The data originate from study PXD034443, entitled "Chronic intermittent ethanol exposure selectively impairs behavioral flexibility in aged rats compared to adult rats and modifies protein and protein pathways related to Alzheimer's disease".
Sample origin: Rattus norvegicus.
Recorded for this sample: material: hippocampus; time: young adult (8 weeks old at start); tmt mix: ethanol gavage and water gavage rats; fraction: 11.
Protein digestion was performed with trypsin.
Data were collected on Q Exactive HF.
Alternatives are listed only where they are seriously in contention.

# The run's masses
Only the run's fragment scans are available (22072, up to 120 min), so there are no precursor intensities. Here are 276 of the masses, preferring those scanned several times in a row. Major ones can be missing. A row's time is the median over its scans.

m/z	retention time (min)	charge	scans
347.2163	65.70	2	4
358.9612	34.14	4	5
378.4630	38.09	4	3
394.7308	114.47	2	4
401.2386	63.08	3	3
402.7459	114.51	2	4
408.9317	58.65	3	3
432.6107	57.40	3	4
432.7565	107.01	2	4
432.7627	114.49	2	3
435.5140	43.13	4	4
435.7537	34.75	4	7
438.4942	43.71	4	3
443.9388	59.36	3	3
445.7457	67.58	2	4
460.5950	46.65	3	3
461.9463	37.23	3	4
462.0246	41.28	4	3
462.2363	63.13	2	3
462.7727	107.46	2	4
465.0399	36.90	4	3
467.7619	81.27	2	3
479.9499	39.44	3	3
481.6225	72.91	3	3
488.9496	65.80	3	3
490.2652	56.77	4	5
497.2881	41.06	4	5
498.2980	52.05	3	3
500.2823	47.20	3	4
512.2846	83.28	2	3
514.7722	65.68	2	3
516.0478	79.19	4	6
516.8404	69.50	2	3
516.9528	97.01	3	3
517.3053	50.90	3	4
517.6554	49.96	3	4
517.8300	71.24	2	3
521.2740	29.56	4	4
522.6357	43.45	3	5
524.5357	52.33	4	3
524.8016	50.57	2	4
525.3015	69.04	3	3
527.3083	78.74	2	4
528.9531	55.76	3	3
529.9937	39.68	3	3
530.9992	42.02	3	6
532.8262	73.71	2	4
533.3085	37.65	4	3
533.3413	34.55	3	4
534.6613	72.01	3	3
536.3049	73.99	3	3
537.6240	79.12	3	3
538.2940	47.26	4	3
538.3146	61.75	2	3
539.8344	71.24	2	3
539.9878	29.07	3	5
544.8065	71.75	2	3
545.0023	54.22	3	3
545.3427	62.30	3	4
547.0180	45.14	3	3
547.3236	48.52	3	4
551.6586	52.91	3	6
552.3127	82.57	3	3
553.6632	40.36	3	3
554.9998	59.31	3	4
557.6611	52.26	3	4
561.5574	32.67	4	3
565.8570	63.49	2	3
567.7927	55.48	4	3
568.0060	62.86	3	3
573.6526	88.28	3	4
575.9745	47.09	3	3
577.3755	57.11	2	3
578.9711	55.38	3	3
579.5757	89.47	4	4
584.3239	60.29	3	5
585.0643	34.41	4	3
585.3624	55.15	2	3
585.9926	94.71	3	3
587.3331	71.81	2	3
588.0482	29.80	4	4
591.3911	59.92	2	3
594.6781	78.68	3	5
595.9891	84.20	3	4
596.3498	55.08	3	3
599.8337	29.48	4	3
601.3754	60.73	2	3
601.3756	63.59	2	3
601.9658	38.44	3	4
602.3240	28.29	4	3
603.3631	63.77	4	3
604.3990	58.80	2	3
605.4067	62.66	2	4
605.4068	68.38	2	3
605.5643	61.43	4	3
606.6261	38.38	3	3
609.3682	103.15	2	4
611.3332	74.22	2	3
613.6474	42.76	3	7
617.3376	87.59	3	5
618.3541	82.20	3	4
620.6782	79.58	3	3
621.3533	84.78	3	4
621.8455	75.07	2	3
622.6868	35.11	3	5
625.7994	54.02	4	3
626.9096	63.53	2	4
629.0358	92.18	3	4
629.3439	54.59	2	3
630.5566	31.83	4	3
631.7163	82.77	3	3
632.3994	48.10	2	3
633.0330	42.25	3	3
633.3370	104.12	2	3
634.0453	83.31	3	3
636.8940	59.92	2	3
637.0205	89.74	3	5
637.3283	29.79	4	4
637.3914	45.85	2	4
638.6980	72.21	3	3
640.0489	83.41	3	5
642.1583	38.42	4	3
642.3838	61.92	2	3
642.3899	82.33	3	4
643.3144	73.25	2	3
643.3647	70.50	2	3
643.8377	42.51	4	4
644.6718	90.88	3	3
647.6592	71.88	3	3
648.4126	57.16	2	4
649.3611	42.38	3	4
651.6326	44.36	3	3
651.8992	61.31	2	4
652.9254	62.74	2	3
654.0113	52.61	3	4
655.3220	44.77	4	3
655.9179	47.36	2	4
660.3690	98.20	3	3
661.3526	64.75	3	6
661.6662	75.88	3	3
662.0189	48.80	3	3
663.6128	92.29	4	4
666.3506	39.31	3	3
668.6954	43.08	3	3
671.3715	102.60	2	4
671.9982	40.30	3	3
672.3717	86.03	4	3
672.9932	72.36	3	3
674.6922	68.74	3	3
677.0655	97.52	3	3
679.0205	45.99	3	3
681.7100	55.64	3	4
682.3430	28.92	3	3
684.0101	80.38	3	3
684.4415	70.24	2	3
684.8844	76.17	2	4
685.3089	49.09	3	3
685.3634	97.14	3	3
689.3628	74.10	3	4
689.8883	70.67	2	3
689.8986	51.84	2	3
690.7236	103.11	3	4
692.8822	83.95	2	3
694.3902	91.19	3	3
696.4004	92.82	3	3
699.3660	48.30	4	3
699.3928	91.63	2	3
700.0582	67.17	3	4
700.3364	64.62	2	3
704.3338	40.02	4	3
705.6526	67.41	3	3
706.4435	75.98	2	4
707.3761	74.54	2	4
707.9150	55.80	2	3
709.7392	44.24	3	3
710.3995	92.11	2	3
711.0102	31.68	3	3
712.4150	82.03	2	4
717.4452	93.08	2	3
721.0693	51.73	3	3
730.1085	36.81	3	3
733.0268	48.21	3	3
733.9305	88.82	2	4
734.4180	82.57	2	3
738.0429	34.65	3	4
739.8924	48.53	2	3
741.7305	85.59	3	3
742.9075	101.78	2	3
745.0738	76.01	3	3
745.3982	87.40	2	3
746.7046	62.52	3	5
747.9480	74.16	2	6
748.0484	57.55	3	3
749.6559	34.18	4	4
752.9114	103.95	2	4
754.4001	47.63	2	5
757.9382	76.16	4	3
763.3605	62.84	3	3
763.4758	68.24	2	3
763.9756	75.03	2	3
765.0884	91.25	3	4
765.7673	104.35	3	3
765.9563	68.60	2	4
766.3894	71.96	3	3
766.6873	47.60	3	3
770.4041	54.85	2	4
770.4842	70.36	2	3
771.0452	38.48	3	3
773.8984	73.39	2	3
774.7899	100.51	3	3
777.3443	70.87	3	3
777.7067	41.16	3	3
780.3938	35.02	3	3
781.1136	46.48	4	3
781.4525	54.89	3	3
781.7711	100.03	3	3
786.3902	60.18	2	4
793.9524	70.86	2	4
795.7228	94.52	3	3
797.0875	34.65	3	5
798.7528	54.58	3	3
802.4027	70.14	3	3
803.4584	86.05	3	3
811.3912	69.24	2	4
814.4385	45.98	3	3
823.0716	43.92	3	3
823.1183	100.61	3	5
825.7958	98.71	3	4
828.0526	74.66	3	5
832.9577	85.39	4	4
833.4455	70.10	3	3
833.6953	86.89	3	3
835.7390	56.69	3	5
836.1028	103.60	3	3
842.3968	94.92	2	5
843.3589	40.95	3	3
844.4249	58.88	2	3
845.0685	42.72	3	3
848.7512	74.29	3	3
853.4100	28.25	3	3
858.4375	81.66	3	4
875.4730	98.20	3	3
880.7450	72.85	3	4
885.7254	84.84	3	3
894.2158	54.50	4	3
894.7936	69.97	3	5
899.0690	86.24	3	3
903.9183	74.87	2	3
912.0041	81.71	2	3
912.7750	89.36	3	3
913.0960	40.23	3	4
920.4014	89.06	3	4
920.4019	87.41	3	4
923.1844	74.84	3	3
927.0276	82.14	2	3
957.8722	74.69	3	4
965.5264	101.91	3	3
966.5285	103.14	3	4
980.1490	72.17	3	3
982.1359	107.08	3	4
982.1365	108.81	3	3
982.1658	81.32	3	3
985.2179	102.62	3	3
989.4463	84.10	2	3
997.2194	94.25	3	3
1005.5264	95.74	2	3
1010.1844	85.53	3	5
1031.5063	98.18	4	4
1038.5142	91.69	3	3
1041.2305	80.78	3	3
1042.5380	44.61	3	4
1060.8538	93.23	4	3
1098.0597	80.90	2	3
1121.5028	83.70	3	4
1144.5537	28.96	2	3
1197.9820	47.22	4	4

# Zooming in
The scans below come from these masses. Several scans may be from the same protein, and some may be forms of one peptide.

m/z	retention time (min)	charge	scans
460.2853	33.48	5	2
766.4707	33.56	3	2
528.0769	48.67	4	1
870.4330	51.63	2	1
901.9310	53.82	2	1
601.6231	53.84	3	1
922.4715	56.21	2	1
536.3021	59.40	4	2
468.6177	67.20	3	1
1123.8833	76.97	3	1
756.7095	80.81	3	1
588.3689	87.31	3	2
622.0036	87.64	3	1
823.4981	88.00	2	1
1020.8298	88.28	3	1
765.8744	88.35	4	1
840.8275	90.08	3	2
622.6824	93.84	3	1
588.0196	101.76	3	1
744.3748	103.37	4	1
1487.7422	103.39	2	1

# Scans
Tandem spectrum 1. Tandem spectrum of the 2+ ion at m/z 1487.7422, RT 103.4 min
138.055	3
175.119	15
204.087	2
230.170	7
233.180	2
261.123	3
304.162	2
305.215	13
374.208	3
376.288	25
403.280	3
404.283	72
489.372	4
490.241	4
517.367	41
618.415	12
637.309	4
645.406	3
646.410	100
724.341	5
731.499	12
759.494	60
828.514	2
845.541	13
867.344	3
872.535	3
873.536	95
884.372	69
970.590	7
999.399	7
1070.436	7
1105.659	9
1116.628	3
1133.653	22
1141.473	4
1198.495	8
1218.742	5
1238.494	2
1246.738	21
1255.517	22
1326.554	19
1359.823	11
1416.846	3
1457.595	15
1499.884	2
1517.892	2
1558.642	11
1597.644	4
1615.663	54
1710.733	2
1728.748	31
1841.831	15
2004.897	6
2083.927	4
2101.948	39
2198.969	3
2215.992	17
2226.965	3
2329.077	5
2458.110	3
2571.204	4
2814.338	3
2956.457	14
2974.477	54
Peptide candidates:
  [TMTpro]-VIEINPYLLGTMAGGAADC[Carbamidomethyl]SFWER: 99%
From: Proteasome subunit beta type-5 (Psmb5, P28075)
Fragment matches: 175.119 [y1], 261.123 [PY internal], 304.162 [y2], 305.215 [whole tag], 374.208 [PYL internal], 376.288 [a1], 404.283 [b1], 489.372 [a2], 490.241 [y3], 517.367 [b2], 618.415 [a3], 637.309 [y4], 646.410 [b3], 724.341 [y5], 731.499 [a4], 759.494 [b4], 845.541 [a5], 867.344 [y6-NH3], 873.536 [b5], 884.372 [y6], 970.590 [b6], 999.399 [y7], 1070.436 [y8], 1105.659 [a7], 1116.628 [b7-NH3], 1133.653 [b7], 1141.473 [y9], 1198.495 [y10], 1218.742 [a8], 1238.494 [y11-NH3], 1246.738 [b8], 1255.517 [y11], 1326.554 [y12], 1359.823 [b9], 1416.846 [b10], 1457.595 [y13], 1499.884 [b11-H2O], 1517.892 [b11], 1558.642 [y14], 1597.644 [y15-H2O], 1615.663 [y15], 1710.733 [y16-H2O], 1728.748 [y16], 1841.831 [y17], 2004.897 [y18], 2083.927 [y19-H2O], 2101.948 [y19], 2198.969 [y20-NH3], 2215.992 [y20], 2329.077 [y21], 2458.110 [y22], 2571.204 [y23], 2974.477 [p]

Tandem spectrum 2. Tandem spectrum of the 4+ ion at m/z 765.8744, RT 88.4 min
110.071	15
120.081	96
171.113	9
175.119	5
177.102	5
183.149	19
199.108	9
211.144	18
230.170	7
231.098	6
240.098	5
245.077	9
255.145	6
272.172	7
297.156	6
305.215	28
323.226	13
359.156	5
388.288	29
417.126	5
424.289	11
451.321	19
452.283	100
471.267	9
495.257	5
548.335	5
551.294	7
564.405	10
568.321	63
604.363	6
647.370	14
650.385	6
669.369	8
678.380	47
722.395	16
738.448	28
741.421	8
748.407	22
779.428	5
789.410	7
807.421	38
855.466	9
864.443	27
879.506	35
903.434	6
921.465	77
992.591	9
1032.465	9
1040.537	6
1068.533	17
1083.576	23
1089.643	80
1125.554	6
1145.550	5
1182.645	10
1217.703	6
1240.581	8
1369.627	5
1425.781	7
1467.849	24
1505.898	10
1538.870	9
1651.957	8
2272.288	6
Peptide candidates:
  [TMTpro]-FPEEGGFGDEDETEQPLLPTPGAAPR: 99%
From: SH3 and multiple ankyrin repeat domains protein 2 (Shank2, Q9QX74)
Fragment matches: 120.081 [imm(F)], 171.113 [PT-CO internal], 175.119 [y1], 183.149 [PL-CO internal], 199.108 [PT internal], 211.144 [PL internal], 231.098 [ET internal], 245.077 [DE internal], 255.145 [y2-NH3], 272.172 [y2], 297.156 [PGAA internal], 305.215 [whole tag], 359.156 [TEQ internal], 417.126 [GDED internal], 424.289 [a1], 452.283 [b1], 471.267 [y5], 495.257 [PTPGAA internal], 551.294 [y6-NH3], 568.321 [y6], 650.385 [a3], 669.369 [y7], 678.380 [b3], 748.407 [y8-H2O], 779.428 [a4], 789.410 [b4-H2O], 807.421 [b4], 864.443 [b5], 879.506 [y9], 921.465 [b6], 992.591 [y10], 1040.537 [a7], 1068.533 [b7], 1089.643 [y11], 1125.554 [b8], 1217.703 [y12], 1240.581 [b9], 1369.627 [b10]

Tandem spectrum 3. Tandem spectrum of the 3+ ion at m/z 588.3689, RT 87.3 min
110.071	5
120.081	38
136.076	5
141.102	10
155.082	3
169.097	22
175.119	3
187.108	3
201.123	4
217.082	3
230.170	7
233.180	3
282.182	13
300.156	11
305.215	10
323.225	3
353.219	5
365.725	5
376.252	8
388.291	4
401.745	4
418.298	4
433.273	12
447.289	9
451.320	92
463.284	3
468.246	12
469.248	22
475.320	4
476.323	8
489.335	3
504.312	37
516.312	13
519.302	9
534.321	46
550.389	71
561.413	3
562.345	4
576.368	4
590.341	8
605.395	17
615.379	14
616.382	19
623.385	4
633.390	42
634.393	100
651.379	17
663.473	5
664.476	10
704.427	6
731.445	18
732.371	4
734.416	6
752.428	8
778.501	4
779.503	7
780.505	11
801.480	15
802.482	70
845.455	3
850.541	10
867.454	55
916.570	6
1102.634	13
Peptide candidates:
  [TMTpro]-AASVPALADLVK[TMTpro]: 99%
From: SH3 and multiple ankyrin repeat domains protein 2 (Shank2, Q9QX74)
Fragment matches: 282.182 [PAL internal], 300.156 [LAD internal], 305.215 [whole tag], 353.219 [PALA internal], 376.252 [b1], 447.289 [b2], 451.320 [y1], 468.246 [PALAD internal], 516.312 [b3-H2O], 534.321 [b3], 550.389 [y2], 605.395 [a4], 615.379 [b4-H2O], 633.390 [b4], 663.473 [y3], 778.501 [y4], 801.480 [b6]

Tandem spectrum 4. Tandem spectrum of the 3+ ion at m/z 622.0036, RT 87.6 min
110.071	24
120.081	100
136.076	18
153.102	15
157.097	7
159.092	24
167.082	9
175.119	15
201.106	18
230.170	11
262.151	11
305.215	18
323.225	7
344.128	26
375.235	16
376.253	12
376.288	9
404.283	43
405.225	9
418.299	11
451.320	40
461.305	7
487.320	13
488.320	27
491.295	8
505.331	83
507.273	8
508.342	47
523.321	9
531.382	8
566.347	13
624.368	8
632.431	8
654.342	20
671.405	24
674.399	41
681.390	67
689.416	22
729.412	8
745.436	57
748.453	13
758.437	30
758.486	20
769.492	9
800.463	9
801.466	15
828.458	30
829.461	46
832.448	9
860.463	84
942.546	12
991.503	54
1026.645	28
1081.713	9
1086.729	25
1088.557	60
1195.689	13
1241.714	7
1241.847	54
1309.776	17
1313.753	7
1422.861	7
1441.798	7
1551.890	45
Peptide candidates:
  [TMTpro]-VTPSSPMDAWILSR: 99%
From: Valine--tRNA ligase, mitochondrial (Vars2, Q6MG21)
Fragment matches: 159.092 [imm(W)], 175.119 [y1], 262.151 [y2], 305.215 [whole tag], 344.128 [PMD internal], 375.235 [y3], 376.288 [a1], 404.283 [b1], 487.320 [b2-H2O], 488.320 [y4], 505.331 [b2], 671.405 [b4-H2O], 674.399 [y5], 689.416 [b4], 745.436 [y6], 758.437 [b5-H2O], 860.463 [y7], 991.503 [y8], 1088.557 [y9]
Likely interfering peptide: [TMTpro]-AFTGFIVEADTPGIHIGK[TMTpro] [z=4] - 451.320 [y1], 508.342 [y2], 523.321 [b2], 624.368 [b3], 681.390 [b4], 758.486 [y4], 828.458 [b5], 1241.714 [y9], 1441.798 [y11]

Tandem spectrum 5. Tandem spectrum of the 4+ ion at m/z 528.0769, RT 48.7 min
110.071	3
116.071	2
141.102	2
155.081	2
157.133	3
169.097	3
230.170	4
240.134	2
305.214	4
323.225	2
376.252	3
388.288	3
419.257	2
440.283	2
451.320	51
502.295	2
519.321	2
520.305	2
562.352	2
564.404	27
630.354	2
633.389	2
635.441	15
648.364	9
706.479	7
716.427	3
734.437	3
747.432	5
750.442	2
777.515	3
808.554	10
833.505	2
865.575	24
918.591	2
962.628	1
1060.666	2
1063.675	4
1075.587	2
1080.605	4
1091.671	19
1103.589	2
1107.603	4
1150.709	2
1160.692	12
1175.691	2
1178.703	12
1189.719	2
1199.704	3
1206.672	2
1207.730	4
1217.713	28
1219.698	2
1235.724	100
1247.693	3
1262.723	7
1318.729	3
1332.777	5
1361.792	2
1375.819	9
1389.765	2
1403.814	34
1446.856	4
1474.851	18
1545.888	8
Peptide candidates:
  [TMTpro]-AK[TMTpro]GPESGPAAALK[TMTpro]: 99%
From: SH3 and multiple ankyrin repeat domains protein 2 (Shank2, Q9QX74)
Fragment matches: 141.102 [PA-CO internal], 155.081 [GP internal], 169.097 [PA internal], 240.134 [PAA internal], 305.214 [whole tag], 376.252 [b1], 451.320 [y1], 564.404 [y2], 635.441 [y3], 706.479 [y4], 716.427 [K[TMTpro]GPE internal], 777.515 [y5], 808.554 [b2], 865.575 [b3], 962.628 [b4], 1063.675 [a5], 1091.671 [b5], 1150.709 [a6], 1160.692 [b6-H2O], 1178.703 [b6], 1207.730 [a7], 1217.713 [b7-H2O], 1235.724 [b7], 1332.777 [b8], 1375.819 [a9], 1403.814 [b9], 1446.856 [a10], 1474.851 [b10], 1545.888 [b11]

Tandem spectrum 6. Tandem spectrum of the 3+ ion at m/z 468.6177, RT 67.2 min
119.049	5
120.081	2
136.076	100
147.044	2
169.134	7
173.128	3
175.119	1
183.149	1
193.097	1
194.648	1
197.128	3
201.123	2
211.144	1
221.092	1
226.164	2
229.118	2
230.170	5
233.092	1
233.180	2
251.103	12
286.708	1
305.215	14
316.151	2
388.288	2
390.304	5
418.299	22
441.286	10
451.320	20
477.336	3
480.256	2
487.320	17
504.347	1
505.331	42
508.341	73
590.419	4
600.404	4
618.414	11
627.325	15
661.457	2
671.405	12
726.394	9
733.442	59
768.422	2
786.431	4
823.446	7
Peptide candidates:
  [TMTpro]-LSLDYGK[TMTpro]: 99%
From: Tubulin alpha-8 chain (Tuba8, Q6AY56)
Fragment matches: 136.076 [imm(Y)], 173.128 [SL-CO internal], 193.097 [YG-CO internal], 201.123 [SL internal], 221.092 [YG internal], 226.164 [y1++], 229.118 [LD internal], 305.215 [whole tag], 316.151 [SLD internal], 390.304 [a1], 418.299 [b1], 451.320 [y1], 477.336 [a2], 487.320 [b2-H2O], 505.331 [b2], 508.341 [y2], 590.419 [a3], 600.404 [b3-H2O], 618.414 [b3], 671.405 [y3], 733.442 [b4], 768.422 [y4-H2O], 786.431 [y4]

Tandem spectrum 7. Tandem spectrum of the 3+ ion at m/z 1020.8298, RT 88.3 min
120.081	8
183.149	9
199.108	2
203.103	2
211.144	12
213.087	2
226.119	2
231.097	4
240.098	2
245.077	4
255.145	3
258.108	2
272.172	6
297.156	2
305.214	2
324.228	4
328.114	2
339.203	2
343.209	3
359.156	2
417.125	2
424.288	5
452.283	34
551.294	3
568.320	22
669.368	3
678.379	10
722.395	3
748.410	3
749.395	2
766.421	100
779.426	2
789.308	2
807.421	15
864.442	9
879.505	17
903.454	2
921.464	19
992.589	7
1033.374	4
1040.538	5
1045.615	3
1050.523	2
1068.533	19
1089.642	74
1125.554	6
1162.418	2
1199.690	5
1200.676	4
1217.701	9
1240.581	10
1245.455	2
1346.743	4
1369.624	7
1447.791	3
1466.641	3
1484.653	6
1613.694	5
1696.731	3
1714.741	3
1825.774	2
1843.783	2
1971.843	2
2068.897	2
Same neutral mass as scan 2, in a different charge state and at about the same time. Shared peaks include scan 2's b10, y2, y6, y7, y9, y10, y11 and y12.
Peptide candidates:
  [TMTpro]-FPEEGGFGDEDETEQPLLPTPGAAPR: 99%
From: SH3 and multiple ankyrin repeat domains protein 2 (Shank2, Q9QX74)
Fragment matches: 120.081 [imm(F)], 183.149 [PL-CO internal], 199.108 [PT internal], 203.103 [ET-CO internal], 211.144 [PL internal], 213.087 [ET-H2O internal], 226.119 [QP internal], 231.097 [ET internal], 240.098 [EQ-H2O internal], 245.077 [DE internal], 255.145 [y2-NH3], 258.108 [EQ internal], 272.172 [y2], 297.156 [PGAA internal], 305.214 [whole tag], 324.228 [PLL internal], 339.203 [QPL internal], 343.209 [y3], 359.156 [TEQ internal], 417.125 [GDED internal], 424.288 [a1], 452.283 [b1], 551.294 [y6-NH3], 568.320 [y6], 669.368 [y7], 678.379 [b3], 748.410 [y8-H2O], 749.395 [y8-NH3], 766.421 [y8], 779.426 [a4], 807.421 [b4], 864.442 [b5], 879.505 [y9], 903.454 [b6-H2O], 921.464 [b6], 992.589 [y10], 1040.538 [a7], 1050.523 [b7-H2O], 1068.533 [b7], 1089.642 [y11], 1125.554 [b8], 1199.690 [y12-H2O], 1200.676 [y12-NH3], 1217.701 [y12], 1240.581 [b9], 1346.743 [y13], 1369.624 [b10], 1447.791 [y14], 1466.641 [b11-H2O], 1484.653 [b11], 1613.694 [b12], 1696.731 [b13-H2O], 1714.741 [b13], 1825.774 [b14-H2O], 1843.783 [b14], 1971.843 [b15], 2068.897 [b16]

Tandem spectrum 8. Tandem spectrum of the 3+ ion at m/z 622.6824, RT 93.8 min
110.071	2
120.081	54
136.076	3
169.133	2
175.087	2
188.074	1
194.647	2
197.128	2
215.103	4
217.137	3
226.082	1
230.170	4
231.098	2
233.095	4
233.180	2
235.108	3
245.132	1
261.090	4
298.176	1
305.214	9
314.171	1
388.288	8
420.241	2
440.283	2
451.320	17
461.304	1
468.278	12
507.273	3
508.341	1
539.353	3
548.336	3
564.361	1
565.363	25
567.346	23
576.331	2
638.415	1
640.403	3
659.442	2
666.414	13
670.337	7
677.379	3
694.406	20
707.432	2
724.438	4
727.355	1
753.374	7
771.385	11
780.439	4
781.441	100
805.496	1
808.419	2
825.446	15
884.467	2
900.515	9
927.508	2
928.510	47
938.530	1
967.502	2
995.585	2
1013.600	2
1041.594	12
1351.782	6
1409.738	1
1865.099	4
Peptide candidates:
  [TMTpro]-YVVDFLMENK[TMTpro]: 99%
From: Translation initiation factor eIF2B subunit gamma (Eif2b3, P70541)
Fragment matches: 120.081 [imm(F)], 136.076 [imm(Y)], 215.103 [VD internal], 217.137 [LM-CO internal], 233.095 [ME-CO internal], 245.132 [LM internal], 261.090 [ME internal], 305.214 [whole tag], 314.171 [VVD internal], 440.283 [a1], 451.320 [y1], 468.278 [b1], 539.353 [a2], 548.336 [y2-NH3], 565.363 [y2], 567.346 [b2], 638.415 [a3], 666.414 [b3], 677.379 [y3-NH3], 694.406 [y3], 781.441 [b4], 808.419 [y4-NH3], 825.446 [y4], 900.515 [a5], 928.510 [b5], 938.530 [y5], 1013.600 [a6], 1041.594 [b6]

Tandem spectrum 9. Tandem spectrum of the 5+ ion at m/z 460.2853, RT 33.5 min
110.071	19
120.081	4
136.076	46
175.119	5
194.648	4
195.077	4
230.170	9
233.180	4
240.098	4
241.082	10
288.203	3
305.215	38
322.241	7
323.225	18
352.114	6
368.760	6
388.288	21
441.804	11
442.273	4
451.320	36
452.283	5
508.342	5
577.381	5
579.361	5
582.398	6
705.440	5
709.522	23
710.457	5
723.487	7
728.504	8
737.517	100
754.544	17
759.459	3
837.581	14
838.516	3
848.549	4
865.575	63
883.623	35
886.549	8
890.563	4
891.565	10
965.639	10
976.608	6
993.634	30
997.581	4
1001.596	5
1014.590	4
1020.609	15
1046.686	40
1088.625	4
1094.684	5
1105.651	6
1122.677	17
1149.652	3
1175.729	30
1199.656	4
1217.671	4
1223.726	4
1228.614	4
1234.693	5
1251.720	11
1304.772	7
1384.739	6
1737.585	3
Peptide candidates:
  [TMTpro]-K[TMTpro]QQEEYK[TMTpro]K[TMTpro]: 99%
From: Ubiquitin-like modifier-activating enzyme 5 (Uba5, Q5M7A4)
Fragment matches: 136.076 [imm(Y)], 305.215 [whole tag], 451.320 [y1], 579.361 [y4-H2O++], 709.522 [a1], 737.517 [b1], 837.581 [a2], 848.549 [b2-NH3], 865.575 [b2], 883.623 [y2], 965.639 [a3], 976.608 [b3-NH3], 993.634 [b3], 1046.686 [y3], 1094.684 [a4], 1105.651 [b4-NH3], 1122.677 [b4], 1175.729 [y4], 1223.726 [a5], 1234.693 [b5-NH3], 1251.720 [b5], 1304.772 [y5]

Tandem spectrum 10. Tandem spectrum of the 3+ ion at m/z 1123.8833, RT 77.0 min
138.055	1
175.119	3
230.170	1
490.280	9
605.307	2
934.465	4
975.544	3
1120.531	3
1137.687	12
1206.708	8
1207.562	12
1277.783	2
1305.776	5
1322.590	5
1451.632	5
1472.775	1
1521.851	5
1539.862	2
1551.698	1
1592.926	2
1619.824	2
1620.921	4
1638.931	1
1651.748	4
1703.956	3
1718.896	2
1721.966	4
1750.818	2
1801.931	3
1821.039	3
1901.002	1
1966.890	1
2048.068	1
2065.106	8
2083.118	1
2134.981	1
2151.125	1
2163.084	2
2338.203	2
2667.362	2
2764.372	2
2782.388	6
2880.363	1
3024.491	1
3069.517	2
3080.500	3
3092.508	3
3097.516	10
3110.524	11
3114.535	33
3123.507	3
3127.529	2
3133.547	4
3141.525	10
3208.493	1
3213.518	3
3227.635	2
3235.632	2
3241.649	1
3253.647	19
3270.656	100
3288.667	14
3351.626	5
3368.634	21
Peptide candidates:
  [TMTpro]-K[TMTpro]REDS[Phospho]VSEVTVEDSGESLEDLMAR: 98%
From: Ubiquitin-like modifier-activating enzyme 5 (Uba5, Q5M7A4)
Fragment matches: 175.119 [y1], 490.280 [y4], 605.307 [y5], 934.465 [y8], 975.544 [b12-H3PO4++], 1120.531 [y10], 1137.687 [b4], 1206.708 [b5-H3PO4], 1207.562 [y11], 1305.776 [b6-H3PO4], 1322.590 [y12], 1451.632 [y13], 1472.775 [b7-H2O], 1521.851 [b8-H3PO4], 1619.824 [b8], 1620.921 [b9-H3PO4], 1651.748 [y15], 1718.896 [b9], 1721.966 [b10-H3PO4], 1750.818 [y16], 1801.931 [b10-H2O], 1821.039 [b11-H3PO4], 1901.002 [b11-H2O], 1966.890 [y18], 2048.068 [b12], 2065.106 [b13-H3PO4], 2134.981 [y20-H3PO4], 2163.084 [b13], 2338.203 [b16-H3PO4], 2667.362 [b19-H3PO4], 2782.388 [b20-H3PO4], 2880.363 [b20]

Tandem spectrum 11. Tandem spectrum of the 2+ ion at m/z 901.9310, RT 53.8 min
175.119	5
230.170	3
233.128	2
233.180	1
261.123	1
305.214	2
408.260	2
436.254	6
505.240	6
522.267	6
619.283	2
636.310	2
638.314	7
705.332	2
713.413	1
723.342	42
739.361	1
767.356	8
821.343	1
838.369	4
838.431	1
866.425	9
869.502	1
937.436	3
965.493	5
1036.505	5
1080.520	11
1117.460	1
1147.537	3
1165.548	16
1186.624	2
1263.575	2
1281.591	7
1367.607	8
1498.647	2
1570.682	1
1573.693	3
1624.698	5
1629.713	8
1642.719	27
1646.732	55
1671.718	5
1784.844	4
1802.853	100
Peptide candidates:
  [TMTpro]-MSDEVVDSNPYSR: 99%
From: Ubiquitin-like modifier-activating enzyme 5 (Uba5, Q5M7A4)
Fragment matches: 175.119 [y1], 233.128 [PY-CO internal], 261.123 [PY internal], 305.214 [whole tag], 408.260 [a1], 436.254 [b1], 505.240 [y4-NH3], 522.267 [y4], 619.283 [y5-NH3], 636.310 [y5], 638.314 [b3], 705.332 [y6-H2O], 723.342 [y6], 739.361 [a4], 767.356 [b4], 821.343 [y7-NH3], 838.369 [y7], 838.431 [a5], 866.425 [b5], 937.436 [y8], 965.493 [b6], 1036.505 [y9], 1080.520 [b7], 1147.537 [y10-H2O], 1165.548 [y10], 1263.575 [b9-H2O], 1281.591 [b9], 1367.607 [y12], 1802.853 [p]

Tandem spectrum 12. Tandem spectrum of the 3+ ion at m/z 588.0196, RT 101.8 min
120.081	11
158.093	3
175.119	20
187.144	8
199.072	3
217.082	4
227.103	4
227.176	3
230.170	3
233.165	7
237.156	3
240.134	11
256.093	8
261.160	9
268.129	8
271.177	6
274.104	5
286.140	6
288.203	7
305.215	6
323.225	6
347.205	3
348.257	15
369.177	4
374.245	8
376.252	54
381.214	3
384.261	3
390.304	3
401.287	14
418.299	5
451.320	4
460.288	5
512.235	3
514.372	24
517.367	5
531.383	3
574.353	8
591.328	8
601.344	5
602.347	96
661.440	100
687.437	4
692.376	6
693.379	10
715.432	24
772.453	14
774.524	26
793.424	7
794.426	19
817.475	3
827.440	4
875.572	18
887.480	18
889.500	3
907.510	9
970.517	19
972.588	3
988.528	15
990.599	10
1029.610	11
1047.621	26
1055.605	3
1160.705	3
Peptide candidates:
  [TMTpro]-APELGDTIFIILR: 99%
From: Very long chain fatty acid elongase 6 (Elovl6, Q920L6)
Fragment matches: 120.081 [imm(F)], 158.093 [y1-NH3], 175.119 [y1], 199.072 [DT-H2O internal], 217.082 [DT internal], 227.103 [PE internal], 227.176 [II internal], 233.165 [IF-CO internal], 256.093 [GDT-H2O internal], 261.160 [IF internal], 271.177 [y2-NH3], 274.104 [GDT internal], 286.140 [LGD internal], 288.203 [y2], 305.215 [whole tag], 348.257 [a1], 374.245 [IFI internal], 376.252 [b1], 384.261 [y3-NH3], 401.287 [y3], 512.235 [PELGD internal], 514.372 [y4], 574.353 [a3], 602.347 [b3], 661.440 [y5], 687.437 [a4], 715.432 [b4], 772.453 [b5], 774.524 [y6], 875.572 [y7], 887.480 [b6], 970.517 [b7-H2O], 972.588 [y8-H2O], 988.528 [b7], 990.599 [y8], 1029.610 [y9-H2O], 1047.621 [y9], 1160.705 [y10]

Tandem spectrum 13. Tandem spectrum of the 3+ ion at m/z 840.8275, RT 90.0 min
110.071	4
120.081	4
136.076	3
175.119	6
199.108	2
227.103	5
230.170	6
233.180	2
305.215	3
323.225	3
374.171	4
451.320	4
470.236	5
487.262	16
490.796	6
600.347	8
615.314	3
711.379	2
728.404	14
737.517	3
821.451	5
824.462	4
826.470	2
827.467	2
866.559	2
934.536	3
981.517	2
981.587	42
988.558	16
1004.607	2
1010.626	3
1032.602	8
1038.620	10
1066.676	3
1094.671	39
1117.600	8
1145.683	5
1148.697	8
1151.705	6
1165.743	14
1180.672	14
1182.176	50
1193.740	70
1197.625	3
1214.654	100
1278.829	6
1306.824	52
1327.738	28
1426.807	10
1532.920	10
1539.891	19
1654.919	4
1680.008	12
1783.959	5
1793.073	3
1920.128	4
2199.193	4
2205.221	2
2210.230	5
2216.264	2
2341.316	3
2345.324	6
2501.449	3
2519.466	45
Peptide candidates: no reliable match

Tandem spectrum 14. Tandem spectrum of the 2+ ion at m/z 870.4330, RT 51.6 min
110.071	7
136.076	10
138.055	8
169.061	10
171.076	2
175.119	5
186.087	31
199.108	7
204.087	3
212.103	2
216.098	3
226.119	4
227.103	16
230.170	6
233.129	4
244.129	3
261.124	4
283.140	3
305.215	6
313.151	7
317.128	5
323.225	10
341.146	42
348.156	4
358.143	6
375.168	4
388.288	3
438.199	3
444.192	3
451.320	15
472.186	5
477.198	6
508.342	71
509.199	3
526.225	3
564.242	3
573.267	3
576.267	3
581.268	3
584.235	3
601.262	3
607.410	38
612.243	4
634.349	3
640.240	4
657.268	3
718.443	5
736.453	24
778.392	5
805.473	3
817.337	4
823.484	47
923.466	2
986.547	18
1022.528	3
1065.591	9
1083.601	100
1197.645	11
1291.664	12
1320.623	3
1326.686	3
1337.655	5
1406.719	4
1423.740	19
Peptide candidates:
  GQMPENPYSEVGK[TMTpro]: 99%
From: SH3 and multiple ankyrin repeat domains protein 2 (Shank2, Q9QX74)
Fragment matches: 136.076 [imm(Y)], 169.061 [b2-NH3], 186.087 [b2], 199.108 [PE-CO internal], 212.103 [NP internal], 227.103 [PE internal], 233.129 [PY-CO internal], 261.124 [PY internal], 305.215 [whole tag], 317.128 [b3], 341.146 [PEN internal], 348.156 [PYS internal], 358.143 [MPE internal], 375.168 [NPY internal], 438.199 [PENP internal], 451.320 [y1], 472.186 [MPEN internal], 477.198 [PYSE internal], 508.342 [y2], 576.267 [PYSEV internal], 601.262 [PENPY internal], 607.410 [y3], 640.240 [b6-NH3], 657.268 [b6], 718.443 [y4-H2O], 736.453 [y4], 805.473 [y5-H2O], 823.484 [y5], 986.547 [y6], 1065.591 [y7-H2O], 1083.601 [y7], 1197.645 [y8], 1326.686 [y9], 1406.719 [y10-NH3], 1423.740 [y10]

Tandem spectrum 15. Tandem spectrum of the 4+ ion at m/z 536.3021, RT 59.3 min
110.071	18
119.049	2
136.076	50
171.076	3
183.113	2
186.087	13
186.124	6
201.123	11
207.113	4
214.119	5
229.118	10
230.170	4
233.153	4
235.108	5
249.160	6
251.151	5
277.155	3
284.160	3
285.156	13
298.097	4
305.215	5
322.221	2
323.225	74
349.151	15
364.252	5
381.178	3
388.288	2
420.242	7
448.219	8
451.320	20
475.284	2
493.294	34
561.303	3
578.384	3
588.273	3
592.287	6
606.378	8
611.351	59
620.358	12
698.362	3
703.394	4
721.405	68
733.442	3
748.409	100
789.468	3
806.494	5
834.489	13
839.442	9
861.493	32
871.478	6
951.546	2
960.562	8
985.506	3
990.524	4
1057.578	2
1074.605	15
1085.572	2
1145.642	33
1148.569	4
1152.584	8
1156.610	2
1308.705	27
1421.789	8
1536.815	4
Peptide candidates:
  [TMTpro]-TSLDLYANVIHC[Carbamidomethyl]K[TMTpro]: 99%
From: Isocitrate dehydrogenase [NAD] subunit gamma 1, mitochondrial (Idh3g, P41565)
Fragment matches: 110.071 [imm(H)], 136.076 [imm(Y)], 183.113 [SL-H2O internal], 186.087 [AN internal], 186.124 [NV-CO internal], 201.123 [SL internal], 207.113 [YA-CO internal], 214.119 [NV internal], 229.118 [LD internal], 235.108 [YA internal], 249.160 [LY-CO internal], 251.151 [IH internal], 277.155 [LY internal], 285.156 [ANV internal], 298.097 [HC[Carbamidomethyl] internal], 305.215 [whole tag], 349.151 [YAN internal], 448.219 [YANV internal], 451.320 [y1], 475.284 [b2-H2O], 493.294 [b2], 578.384 [a3], 606.378 [b3], 611.351 [y2], 703.394 [b4-H2O], 721.405 [b4], 748.409 [y3], 806.494 [a5], 834.489 [b5], 861.493 [y4], 960.562 [y5], 1057.578 [y6-NH3], 1074.605 [y6], 1145.642 [y7], 1308.705 [y8], 1421.789 [y9], 1536.815 [y10]

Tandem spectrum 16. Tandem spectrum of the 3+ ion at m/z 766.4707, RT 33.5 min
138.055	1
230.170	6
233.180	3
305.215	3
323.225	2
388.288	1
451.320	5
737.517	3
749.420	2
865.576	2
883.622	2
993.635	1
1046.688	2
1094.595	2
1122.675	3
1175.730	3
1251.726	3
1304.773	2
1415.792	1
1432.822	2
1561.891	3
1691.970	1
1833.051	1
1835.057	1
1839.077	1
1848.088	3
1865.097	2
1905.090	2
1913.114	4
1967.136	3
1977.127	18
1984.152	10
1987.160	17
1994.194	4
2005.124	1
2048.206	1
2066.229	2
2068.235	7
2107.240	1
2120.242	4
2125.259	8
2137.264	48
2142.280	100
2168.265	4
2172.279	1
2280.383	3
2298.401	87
The same neutral mass as scan 9, at another charge and at about the same time. The peaks in common include that scan's b3, b4, b5, y1, y2, y3, y4 and y5.
Peptide candidates:
  [TMTpro]-K[TMTpro]QQEEYK[TMTpro]K[TMTpro]: 90%
From: Ubiquitin-like modifier-activating enzyme 5 (Uba5, Q5M7A4)
Fragment matches: 305.215 [whole tag], 451.320 [y1], 737.517 [b1], 865.576 [b2], 883.622 [y2], 993.635 [b3], 1046.688 [y3], 1122.675 [b4], 1175.730 [y4], 1251.726 [b5], 1304.773 [y5], 1415.792 [y6-NH3], 1432.822 [y6]

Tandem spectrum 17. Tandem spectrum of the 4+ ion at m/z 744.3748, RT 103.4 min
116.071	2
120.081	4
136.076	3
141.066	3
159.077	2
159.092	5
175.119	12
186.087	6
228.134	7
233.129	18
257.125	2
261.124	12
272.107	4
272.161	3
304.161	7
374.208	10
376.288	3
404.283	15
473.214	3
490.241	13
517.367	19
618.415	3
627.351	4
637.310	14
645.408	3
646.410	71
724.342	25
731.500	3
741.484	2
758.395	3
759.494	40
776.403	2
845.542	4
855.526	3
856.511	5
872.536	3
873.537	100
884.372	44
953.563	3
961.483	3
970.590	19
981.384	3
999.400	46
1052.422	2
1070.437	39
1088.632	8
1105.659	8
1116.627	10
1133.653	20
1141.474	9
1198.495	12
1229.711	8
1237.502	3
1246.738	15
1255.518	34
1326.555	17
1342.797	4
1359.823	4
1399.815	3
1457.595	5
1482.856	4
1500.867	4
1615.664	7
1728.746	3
Same neutral mass as scan 1, in a different charge state and at about the same time. The peaks in common include that scan's y8, y9, y10, y11, y12, y13, y15 and y16.
Peptide candidates:
  [TMTpro]-VIEINPYLLGTMAGGAADC[Carbamidomethyl]SFWER: 99%
From: Proteasome subunit beta type-5 (Psmb5, P28075)
Fragment matches: 120.081 [imm(F)], 136.076 [imm(Y)], 141.066 [GT-H2O internal], 159.077 [GT internal], 159.092 [imm(W)], 175.119 [y1], 186.087 [AGG internal], 228.134 [IN internal], 233.129 [PY-CO internal], 257.125 [AGGA internal], 261.124 [PY internal], 272.161 [LGT internal], 304.161 [y2], 374.208 [PYL internal], 376.288 [a1], 404.283 [b1], 473.214 [y3-NH3], 490.241 [y3], 517.367 [b2], 618.415 [a3], 637.310 [y4], 646.410 [b3], 724.342 [y5], 731.500 [a4], 741.484 [b4-H2O], 759.494 [b4], 845.542 [a5], 855.526 [b5-H2O], 856.511 [b5-NH3], 873.537 [b5], 884.372 [y6], 953.563 [b6-NH3], 970.590 [b6], 981.384 [y7-H2O], 999.400 [y7], 1052.422 [y8-H2O], 1070.437 [y8], 1105.659 [a7], 1116.627 [b7-NH3], 1133.653 [b7], 1141.474 [y9], 1198.495 [y10], 1229.711 [b8-NH3], 1237.502 [y11-H2O], 1246.738 [b8], 1255.518 [y11], 1326.555 [y12], 1342.797 [b9-NH3], 1359.823 [b9], 1399.815 [b10-NH3], 1457.595 [y13], 1500.867 [b11-NH3], 1615.664 [y15], 1728.746 [y16]

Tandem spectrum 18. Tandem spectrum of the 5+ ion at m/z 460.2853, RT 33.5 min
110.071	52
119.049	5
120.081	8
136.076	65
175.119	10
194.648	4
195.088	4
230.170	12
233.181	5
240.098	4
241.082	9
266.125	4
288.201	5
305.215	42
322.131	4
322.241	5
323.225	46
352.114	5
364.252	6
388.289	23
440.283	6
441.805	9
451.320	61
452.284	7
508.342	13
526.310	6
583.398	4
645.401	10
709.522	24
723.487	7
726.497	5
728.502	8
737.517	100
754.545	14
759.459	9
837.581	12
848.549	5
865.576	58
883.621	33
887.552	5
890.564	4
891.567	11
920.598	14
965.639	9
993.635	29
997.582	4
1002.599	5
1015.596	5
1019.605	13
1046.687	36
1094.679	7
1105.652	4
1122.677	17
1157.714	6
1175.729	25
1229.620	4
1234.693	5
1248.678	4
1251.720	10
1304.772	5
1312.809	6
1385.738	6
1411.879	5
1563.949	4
The same precursor as scan 9 and at about the same time. The peaks in common include that scan's b3, b4, b5, y1, y2, y3, y4 and y5.
Peptide candidates:
  [TMTpro]-K[TMTpro]QQEEYK[TMTpro]K[TMTpro]: 99%
From: Ubiquitin-like modifier-activating enzyme 5 (Uba5, Q5M7A4)
Fragment matches: 136.076 [imm(Y)], 305.215 [whole tag], 451.320 [y1], 709.522 [a1], 737.517 [b1], 837.581 [a2], 848.549 [b2-NH3], 865.576 [b2], 883.621 [y2], 965.639 [a3], 993.635 [b3], 1046.687 [y3], 1094.679 [a4], 1105.652 [b4-NH3], 1122.677 [b4], 1157.714 [y4-H2O], 1175.729 [y4], 1234.693 [b5-NH3], 1251.720 [b5], 1304.772 [y5]

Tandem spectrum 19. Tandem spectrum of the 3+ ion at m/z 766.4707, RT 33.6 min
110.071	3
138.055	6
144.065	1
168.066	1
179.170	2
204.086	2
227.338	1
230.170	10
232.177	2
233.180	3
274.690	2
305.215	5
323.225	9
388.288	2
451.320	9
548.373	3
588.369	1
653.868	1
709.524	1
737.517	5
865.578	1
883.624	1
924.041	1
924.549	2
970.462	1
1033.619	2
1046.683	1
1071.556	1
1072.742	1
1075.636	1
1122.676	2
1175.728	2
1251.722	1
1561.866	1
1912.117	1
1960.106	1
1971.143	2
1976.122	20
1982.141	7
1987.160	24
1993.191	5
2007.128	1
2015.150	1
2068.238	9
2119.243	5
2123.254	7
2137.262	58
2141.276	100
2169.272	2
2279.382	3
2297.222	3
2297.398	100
The same precursor as scan 16 and at about the same time. Recurring here: scan 16's b1, b2, b4, b5, y1, y2, y3 and y4.
Peptide candidates:
  [TMTpro]-K[TMTpro]QQEEYK[TMTpro]K[TMTpro]: 90%
From: Ubiquitin-like modifier-activating enzyme 5 (Uba5, Q5M7A4)
Fragment matches: 305.215 [whole tag], 451.320 [y1], 588.369 [y4++], 709.524 [a1], 737.517 [b1], 865.578 [b2], 883.624 [y2], 924.041 [b7++], 924.549 [b7++ 13C], 1046.683 [y3], 1122.676 [b4], 1175.728 [y4], 1251.722 [b5], 2297.398 [p]

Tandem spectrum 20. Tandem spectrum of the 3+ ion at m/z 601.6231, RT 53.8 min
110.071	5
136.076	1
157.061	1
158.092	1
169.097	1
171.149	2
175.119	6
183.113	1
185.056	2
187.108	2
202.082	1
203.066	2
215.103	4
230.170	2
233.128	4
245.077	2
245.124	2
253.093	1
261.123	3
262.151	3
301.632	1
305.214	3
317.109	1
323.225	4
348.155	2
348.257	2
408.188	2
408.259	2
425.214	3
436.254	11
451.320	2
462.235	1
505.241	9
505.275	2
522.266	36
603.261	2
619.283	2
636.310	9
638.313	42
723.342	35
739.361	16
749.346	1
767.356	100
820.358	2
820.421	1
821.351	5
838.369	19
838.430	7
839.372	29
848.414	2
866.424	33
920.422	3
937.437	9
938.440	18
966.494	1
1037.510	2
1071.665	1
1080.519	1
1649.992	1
The same neutral mass as scan 11, in a different charge state and at about the same time. Shared peaks include that scan's b5, b7, y1, y4, y5, y6, y7 and y8.
Peptide candidates:
  [TMTpro]-MSDEVVDSNPYSR: 99%
From: Ubiquitin-like modifier-activating enzyme 5 (Uba5, Q5M7A4)
Fragment matches: 136.076 [imm(Y)], 158.092 [y1-NH3], 175.119 [y1], 185.056 [SD-H2O internal], 187.108 [VD-CO internal], 202.082 [SN internal], 203.066 [SD internal], 215.103 [VD internal], 233.128 [PY-CO internal], 245.077 [DE internal], 245.124 [y2-NH3], 261.123 [PY internal], 262.151 [y2], 305.214 [whole tag], 317.109 [DSN internal], 348.155 [PYS internal], 408.188 [y3-NH3], 408.259 [a1], 425.214 [y3], 436.254 [b1], 505.241 [y4-NH3], 505.275 [b2-H2O], 522.266 [y4], 619.283 [y5-NH3], 636.310 [y5], 638.313 [b3], 723.342 [y6], 739.361 [a4], 749.346 [b4-H2O], 767.356 [b4], 820.358 [y7-H2O], 838.369 [y7], 838.430 [a5], 848.414 [b5-H2O], 866.424 [b5], 937.437 [y8], 1080.519 [b7]

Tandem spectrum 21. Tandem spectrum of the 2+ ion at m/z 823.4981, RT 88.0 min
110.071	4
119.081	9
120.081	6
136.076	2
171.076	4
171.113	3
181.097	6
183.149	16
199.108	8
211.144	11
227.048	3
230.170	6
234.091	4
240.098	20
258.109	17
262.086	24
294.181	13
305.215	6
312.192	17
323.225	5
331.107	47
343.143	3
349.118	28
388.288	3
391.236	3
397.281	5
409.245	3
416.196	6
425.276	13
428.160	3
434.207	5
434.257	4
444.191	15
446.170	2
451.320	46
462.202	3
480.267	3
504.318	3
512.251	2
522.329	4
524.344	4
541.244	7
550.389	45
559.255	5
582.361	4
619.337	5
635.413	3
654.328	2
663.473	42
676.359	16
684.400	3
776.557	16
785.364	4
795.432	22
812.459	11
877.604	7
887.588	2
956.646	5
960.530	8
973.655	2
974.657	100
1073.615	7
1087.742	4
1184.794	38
Peptide candidates:
  TC[Carbamidomethyl]SIPIPTIIVK[TMTpro]: 99%
From: SH3 and multiple ankyrin repeat domains protein 2 (Shank2, Q9QX74)
Fragment matches: 171.113 [PT-CO internal], 181.097 [PT-H2O internal], 183.149 [IP-CO internal], 199.108 [PT internal], 211.144 [IP internal], 234.091 [a2], 262.086 [b2], 294.181 [IPT-H2O internal], 305.215 [whole tag], 312.192 [IPT internal], 331.107 [b3-H2O], 349.118 [b3], 409.245 [PIPT internal], 425.276 [IPTI internal], 434.207 [a4], 444.191 [b4-H2O], 451.320 [y1], 462.202 [b4], 522.329 [PIPTI internal], 524.344 [PTIIV internal], 541.244 [b5-H2O], 550.389 [y2], 559.255 [b5], 635.413 [PIPTII internal], 654.328 [b6-H2O], 663.473 [y3], 776.557 [y4], 877.604 [y5], 956.646 [y6-H2O], 974.657 [y6], 1087.742 [y7], 1184.794 [y8]

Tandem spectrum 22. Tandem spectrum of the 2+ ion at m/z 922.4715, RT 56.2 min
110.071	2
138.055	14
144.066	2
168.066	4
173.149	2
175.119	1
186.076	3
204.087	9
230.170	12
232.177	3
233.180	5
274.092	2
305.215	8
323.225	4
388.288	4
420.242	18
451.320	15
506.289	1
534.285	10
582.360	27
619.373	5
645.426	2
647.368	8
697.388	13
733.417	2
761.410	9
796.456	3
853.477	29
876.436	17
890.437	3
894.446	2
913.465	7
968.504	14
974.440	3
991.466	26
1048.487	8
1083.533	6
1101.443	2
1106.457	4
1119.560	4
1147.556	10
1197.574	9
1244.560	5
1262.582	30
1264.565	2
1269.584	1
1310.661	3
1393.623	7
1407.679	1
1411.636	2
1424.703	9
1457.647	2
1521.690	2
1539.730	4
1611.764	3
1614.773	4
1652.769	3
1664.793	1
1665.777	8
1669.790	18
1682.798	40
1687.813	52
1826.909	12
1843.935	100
Peptide candidates:
  [TMTpro]-DNLNDDGVDMK[TMTpro]: 99%
From: Tyrosine-protein kinase Lyn (Lyn, Q07014)
Fragment matches: 305.215 [whole tag], 420.242 [b1], 451.320 [y1], 506.289 [a2], 534.285 [b2], 582.360 [y2], 619.373 [a3], 647.368 [b3], 697.388 [y3], 733.417 [a4], 761.410 [b4], 796.456 [y4], 853.477 [y5], 876.436 [b5], 913.465 [p-H2O++], 968.504 [y6], 974.440 [b6-NH3], 991.466 [b6], 1048.487 [b7], 1083.533 [y7], 1119.560 [a8], 1147.556 [b8], 1197.574 [y8], 1262.582 [b9], 1310.661 [y9], 1393.623 [b10], 1407.679 [y10-NH3], 1424.703 [y10], 1843.935 [p]

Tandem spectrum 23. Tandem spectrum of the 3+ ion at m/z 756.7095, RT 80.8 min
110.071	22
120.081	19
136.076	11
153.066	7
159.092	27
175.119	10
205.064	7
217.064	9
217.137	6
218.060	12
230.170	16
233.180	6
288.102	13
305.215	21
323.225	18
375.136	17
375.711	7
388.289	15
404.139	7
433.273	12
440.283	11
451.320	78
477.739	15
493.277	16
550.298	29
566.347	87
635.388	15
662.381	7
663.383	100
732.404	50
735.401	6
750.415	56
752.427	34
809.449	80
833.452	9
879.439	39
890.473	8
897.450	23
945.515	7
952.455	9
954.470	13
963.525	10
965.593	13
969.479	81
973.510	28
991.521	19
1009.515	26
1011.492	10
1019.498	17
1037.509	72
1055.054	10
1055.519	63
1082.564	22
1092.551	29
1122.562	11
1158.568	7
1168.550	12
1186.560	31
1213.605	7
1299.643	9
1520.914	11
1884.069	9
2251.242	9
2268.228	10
Peptide candidates:
  [TMTpro]-GMGLSM[Oxidation]GTMIC[Carbamidomethyl]GWDK[TMTpro]: 99%
From: Proteasome subunit beta type-5 (Psmb5, P28075)
Fragment matches: 159.092 [imm(W)], 205.064 [M[Oxidation]G internal], 218.060 [C[Carbamidomethyl]G internal], 305.215 [whole tag], 404.139 [C[Carbamidomethyl]GW internal], 451.320 [y1], 493.277 [b2], 550.298 [b3], 566.347 [y2], 635.388 [a4], 663.383 [b4], 732.404 [b5-H2O], 735.401 [y3-NH3], 750.415 [b5], 752.427 [y3], 809.449 [y4], 833.452 [b6-CH4SO], 879.439 [b6-H2O], 890.473 [b7-CH4SO], 897.450 [b6], 952.455 [y5-NH3], 954.470 [b7], 969.479 [y5], 991.521 [b8-CH4SO], 1037.509 [b8-H2O], 1055.519 [b8], 1082.564 [y6], 1122.562 [b9-CH4SO], 1158.568 [a9], 1168.550 [b9-H2O], 1186.560 [b9], 1213.605 [y7], 1299.643 [b10]

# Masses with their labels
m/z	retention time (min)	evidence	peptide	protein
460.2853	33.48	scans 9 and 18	[TMTpro]-K[TMTpro]QQEEYK[TMTpro]K[TMTpro]	Uba5
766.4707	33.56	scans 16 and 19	[TMTpro]-K[TMTpro]QQEEYK[TMTpro]K[TMTpro]	Uba5
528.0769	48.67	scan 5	[TMTpro]-AK[TMTpro]GPESGPAAALK[TMTpro]	Shank2
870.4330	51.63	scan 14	GQMPENPYSEVGK[TMTpro]	Shank2
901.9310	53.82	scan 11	[TMTpro]-MSDEVVDSNPYSR	Uba5
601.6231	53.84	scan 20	[TMTpro]-MSDEVVDSNPYSR	Uba5
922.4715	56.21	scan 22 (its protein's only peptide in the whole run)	[TMTpro]-DNLNDDGVDMK[TMTpro]	Lyn (rests on one peptide)
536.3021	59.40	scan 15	[TMTpro]-TSLDLYANVIHC[Carbamidomethyl]K[TMTpro]	Idh3g
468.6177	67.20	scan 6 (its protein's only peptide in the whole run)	[TMTpro]-LSLDYGK[TMTpro]	Tuba8 (rests on one peptide)
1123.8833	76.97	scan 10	[TMTpro]-K[TMTpro]REDS[Phospho]VSEVTVEDSGESLEDLMAR	Uba5
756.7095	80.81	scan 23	[TMTpro]-GMGLSM[Oxidation]GTMIC[Carbamidomethyl]GWDK[TMTpro]	Psmb5
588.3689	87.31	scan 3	[TMTpro]-AASVPALADLVK[TMTpro]	Shank2
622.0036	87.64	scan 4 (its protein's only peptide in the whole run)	[TMTpro]-VTPSSPMDAWILSR	Vars2 (rests on one peptide)
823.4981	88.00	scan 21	TC[Carbamidomethyl]SIPIPTIIVK[TMTpro]	Shank2
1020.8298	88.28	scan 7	[TMTpro]-FPEEGGFGDEDETEQPLLPTPGAAPR	Shank2
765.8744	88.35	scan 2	[TMTpro]-FPEEGGFGDEDETEQPLLPTPGAAPR	Shank2
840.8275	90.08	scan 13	unassigned	-
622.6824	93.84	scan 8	[TMTpro]-YVVDFLMENK[TMTpro]	Eif2b3
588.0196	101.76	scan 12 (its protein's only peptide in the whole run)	[TMTpro]-APELGDTIFIILR	Elovl6 (rests on one peptide)
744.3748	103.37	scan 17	[TMTpro]-VIEINPYLLGTMAGGAADC[Carbamidomethyl]SFWER	Psmb5
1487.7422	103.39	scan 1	[TMTpro]-VIEINPYLLGTMAGGAADC[Carbamidomethyl]SFWER	Psmb5

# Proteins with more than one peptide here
- Scans 1, 17 and 23: 2 peptides of Proteasome subunit beta type-5 (Psmb5, P28075). These scans cover residues 93-116 and 151-165 of its 263 residues.
- Scans 2, 3, 5, 7, 14 and 21: 5 peptides of SH3 and multiple ankyrin repeat domains protein 2 (Shank2, Q9QX74). These scans cover residues 608-620, 652-663, 751-776, 804-816 and 1053-1064 of its 1474 residues.
- Scans 9, 10, 11, 16, 18, 19 and 20: 3 peptides of Ubiquitin-like modifier-activating enzyme 5 (Uba5, Q5M7A4). These scans cover residues 41-53, 308-315 and 376-399 of its 403 residues.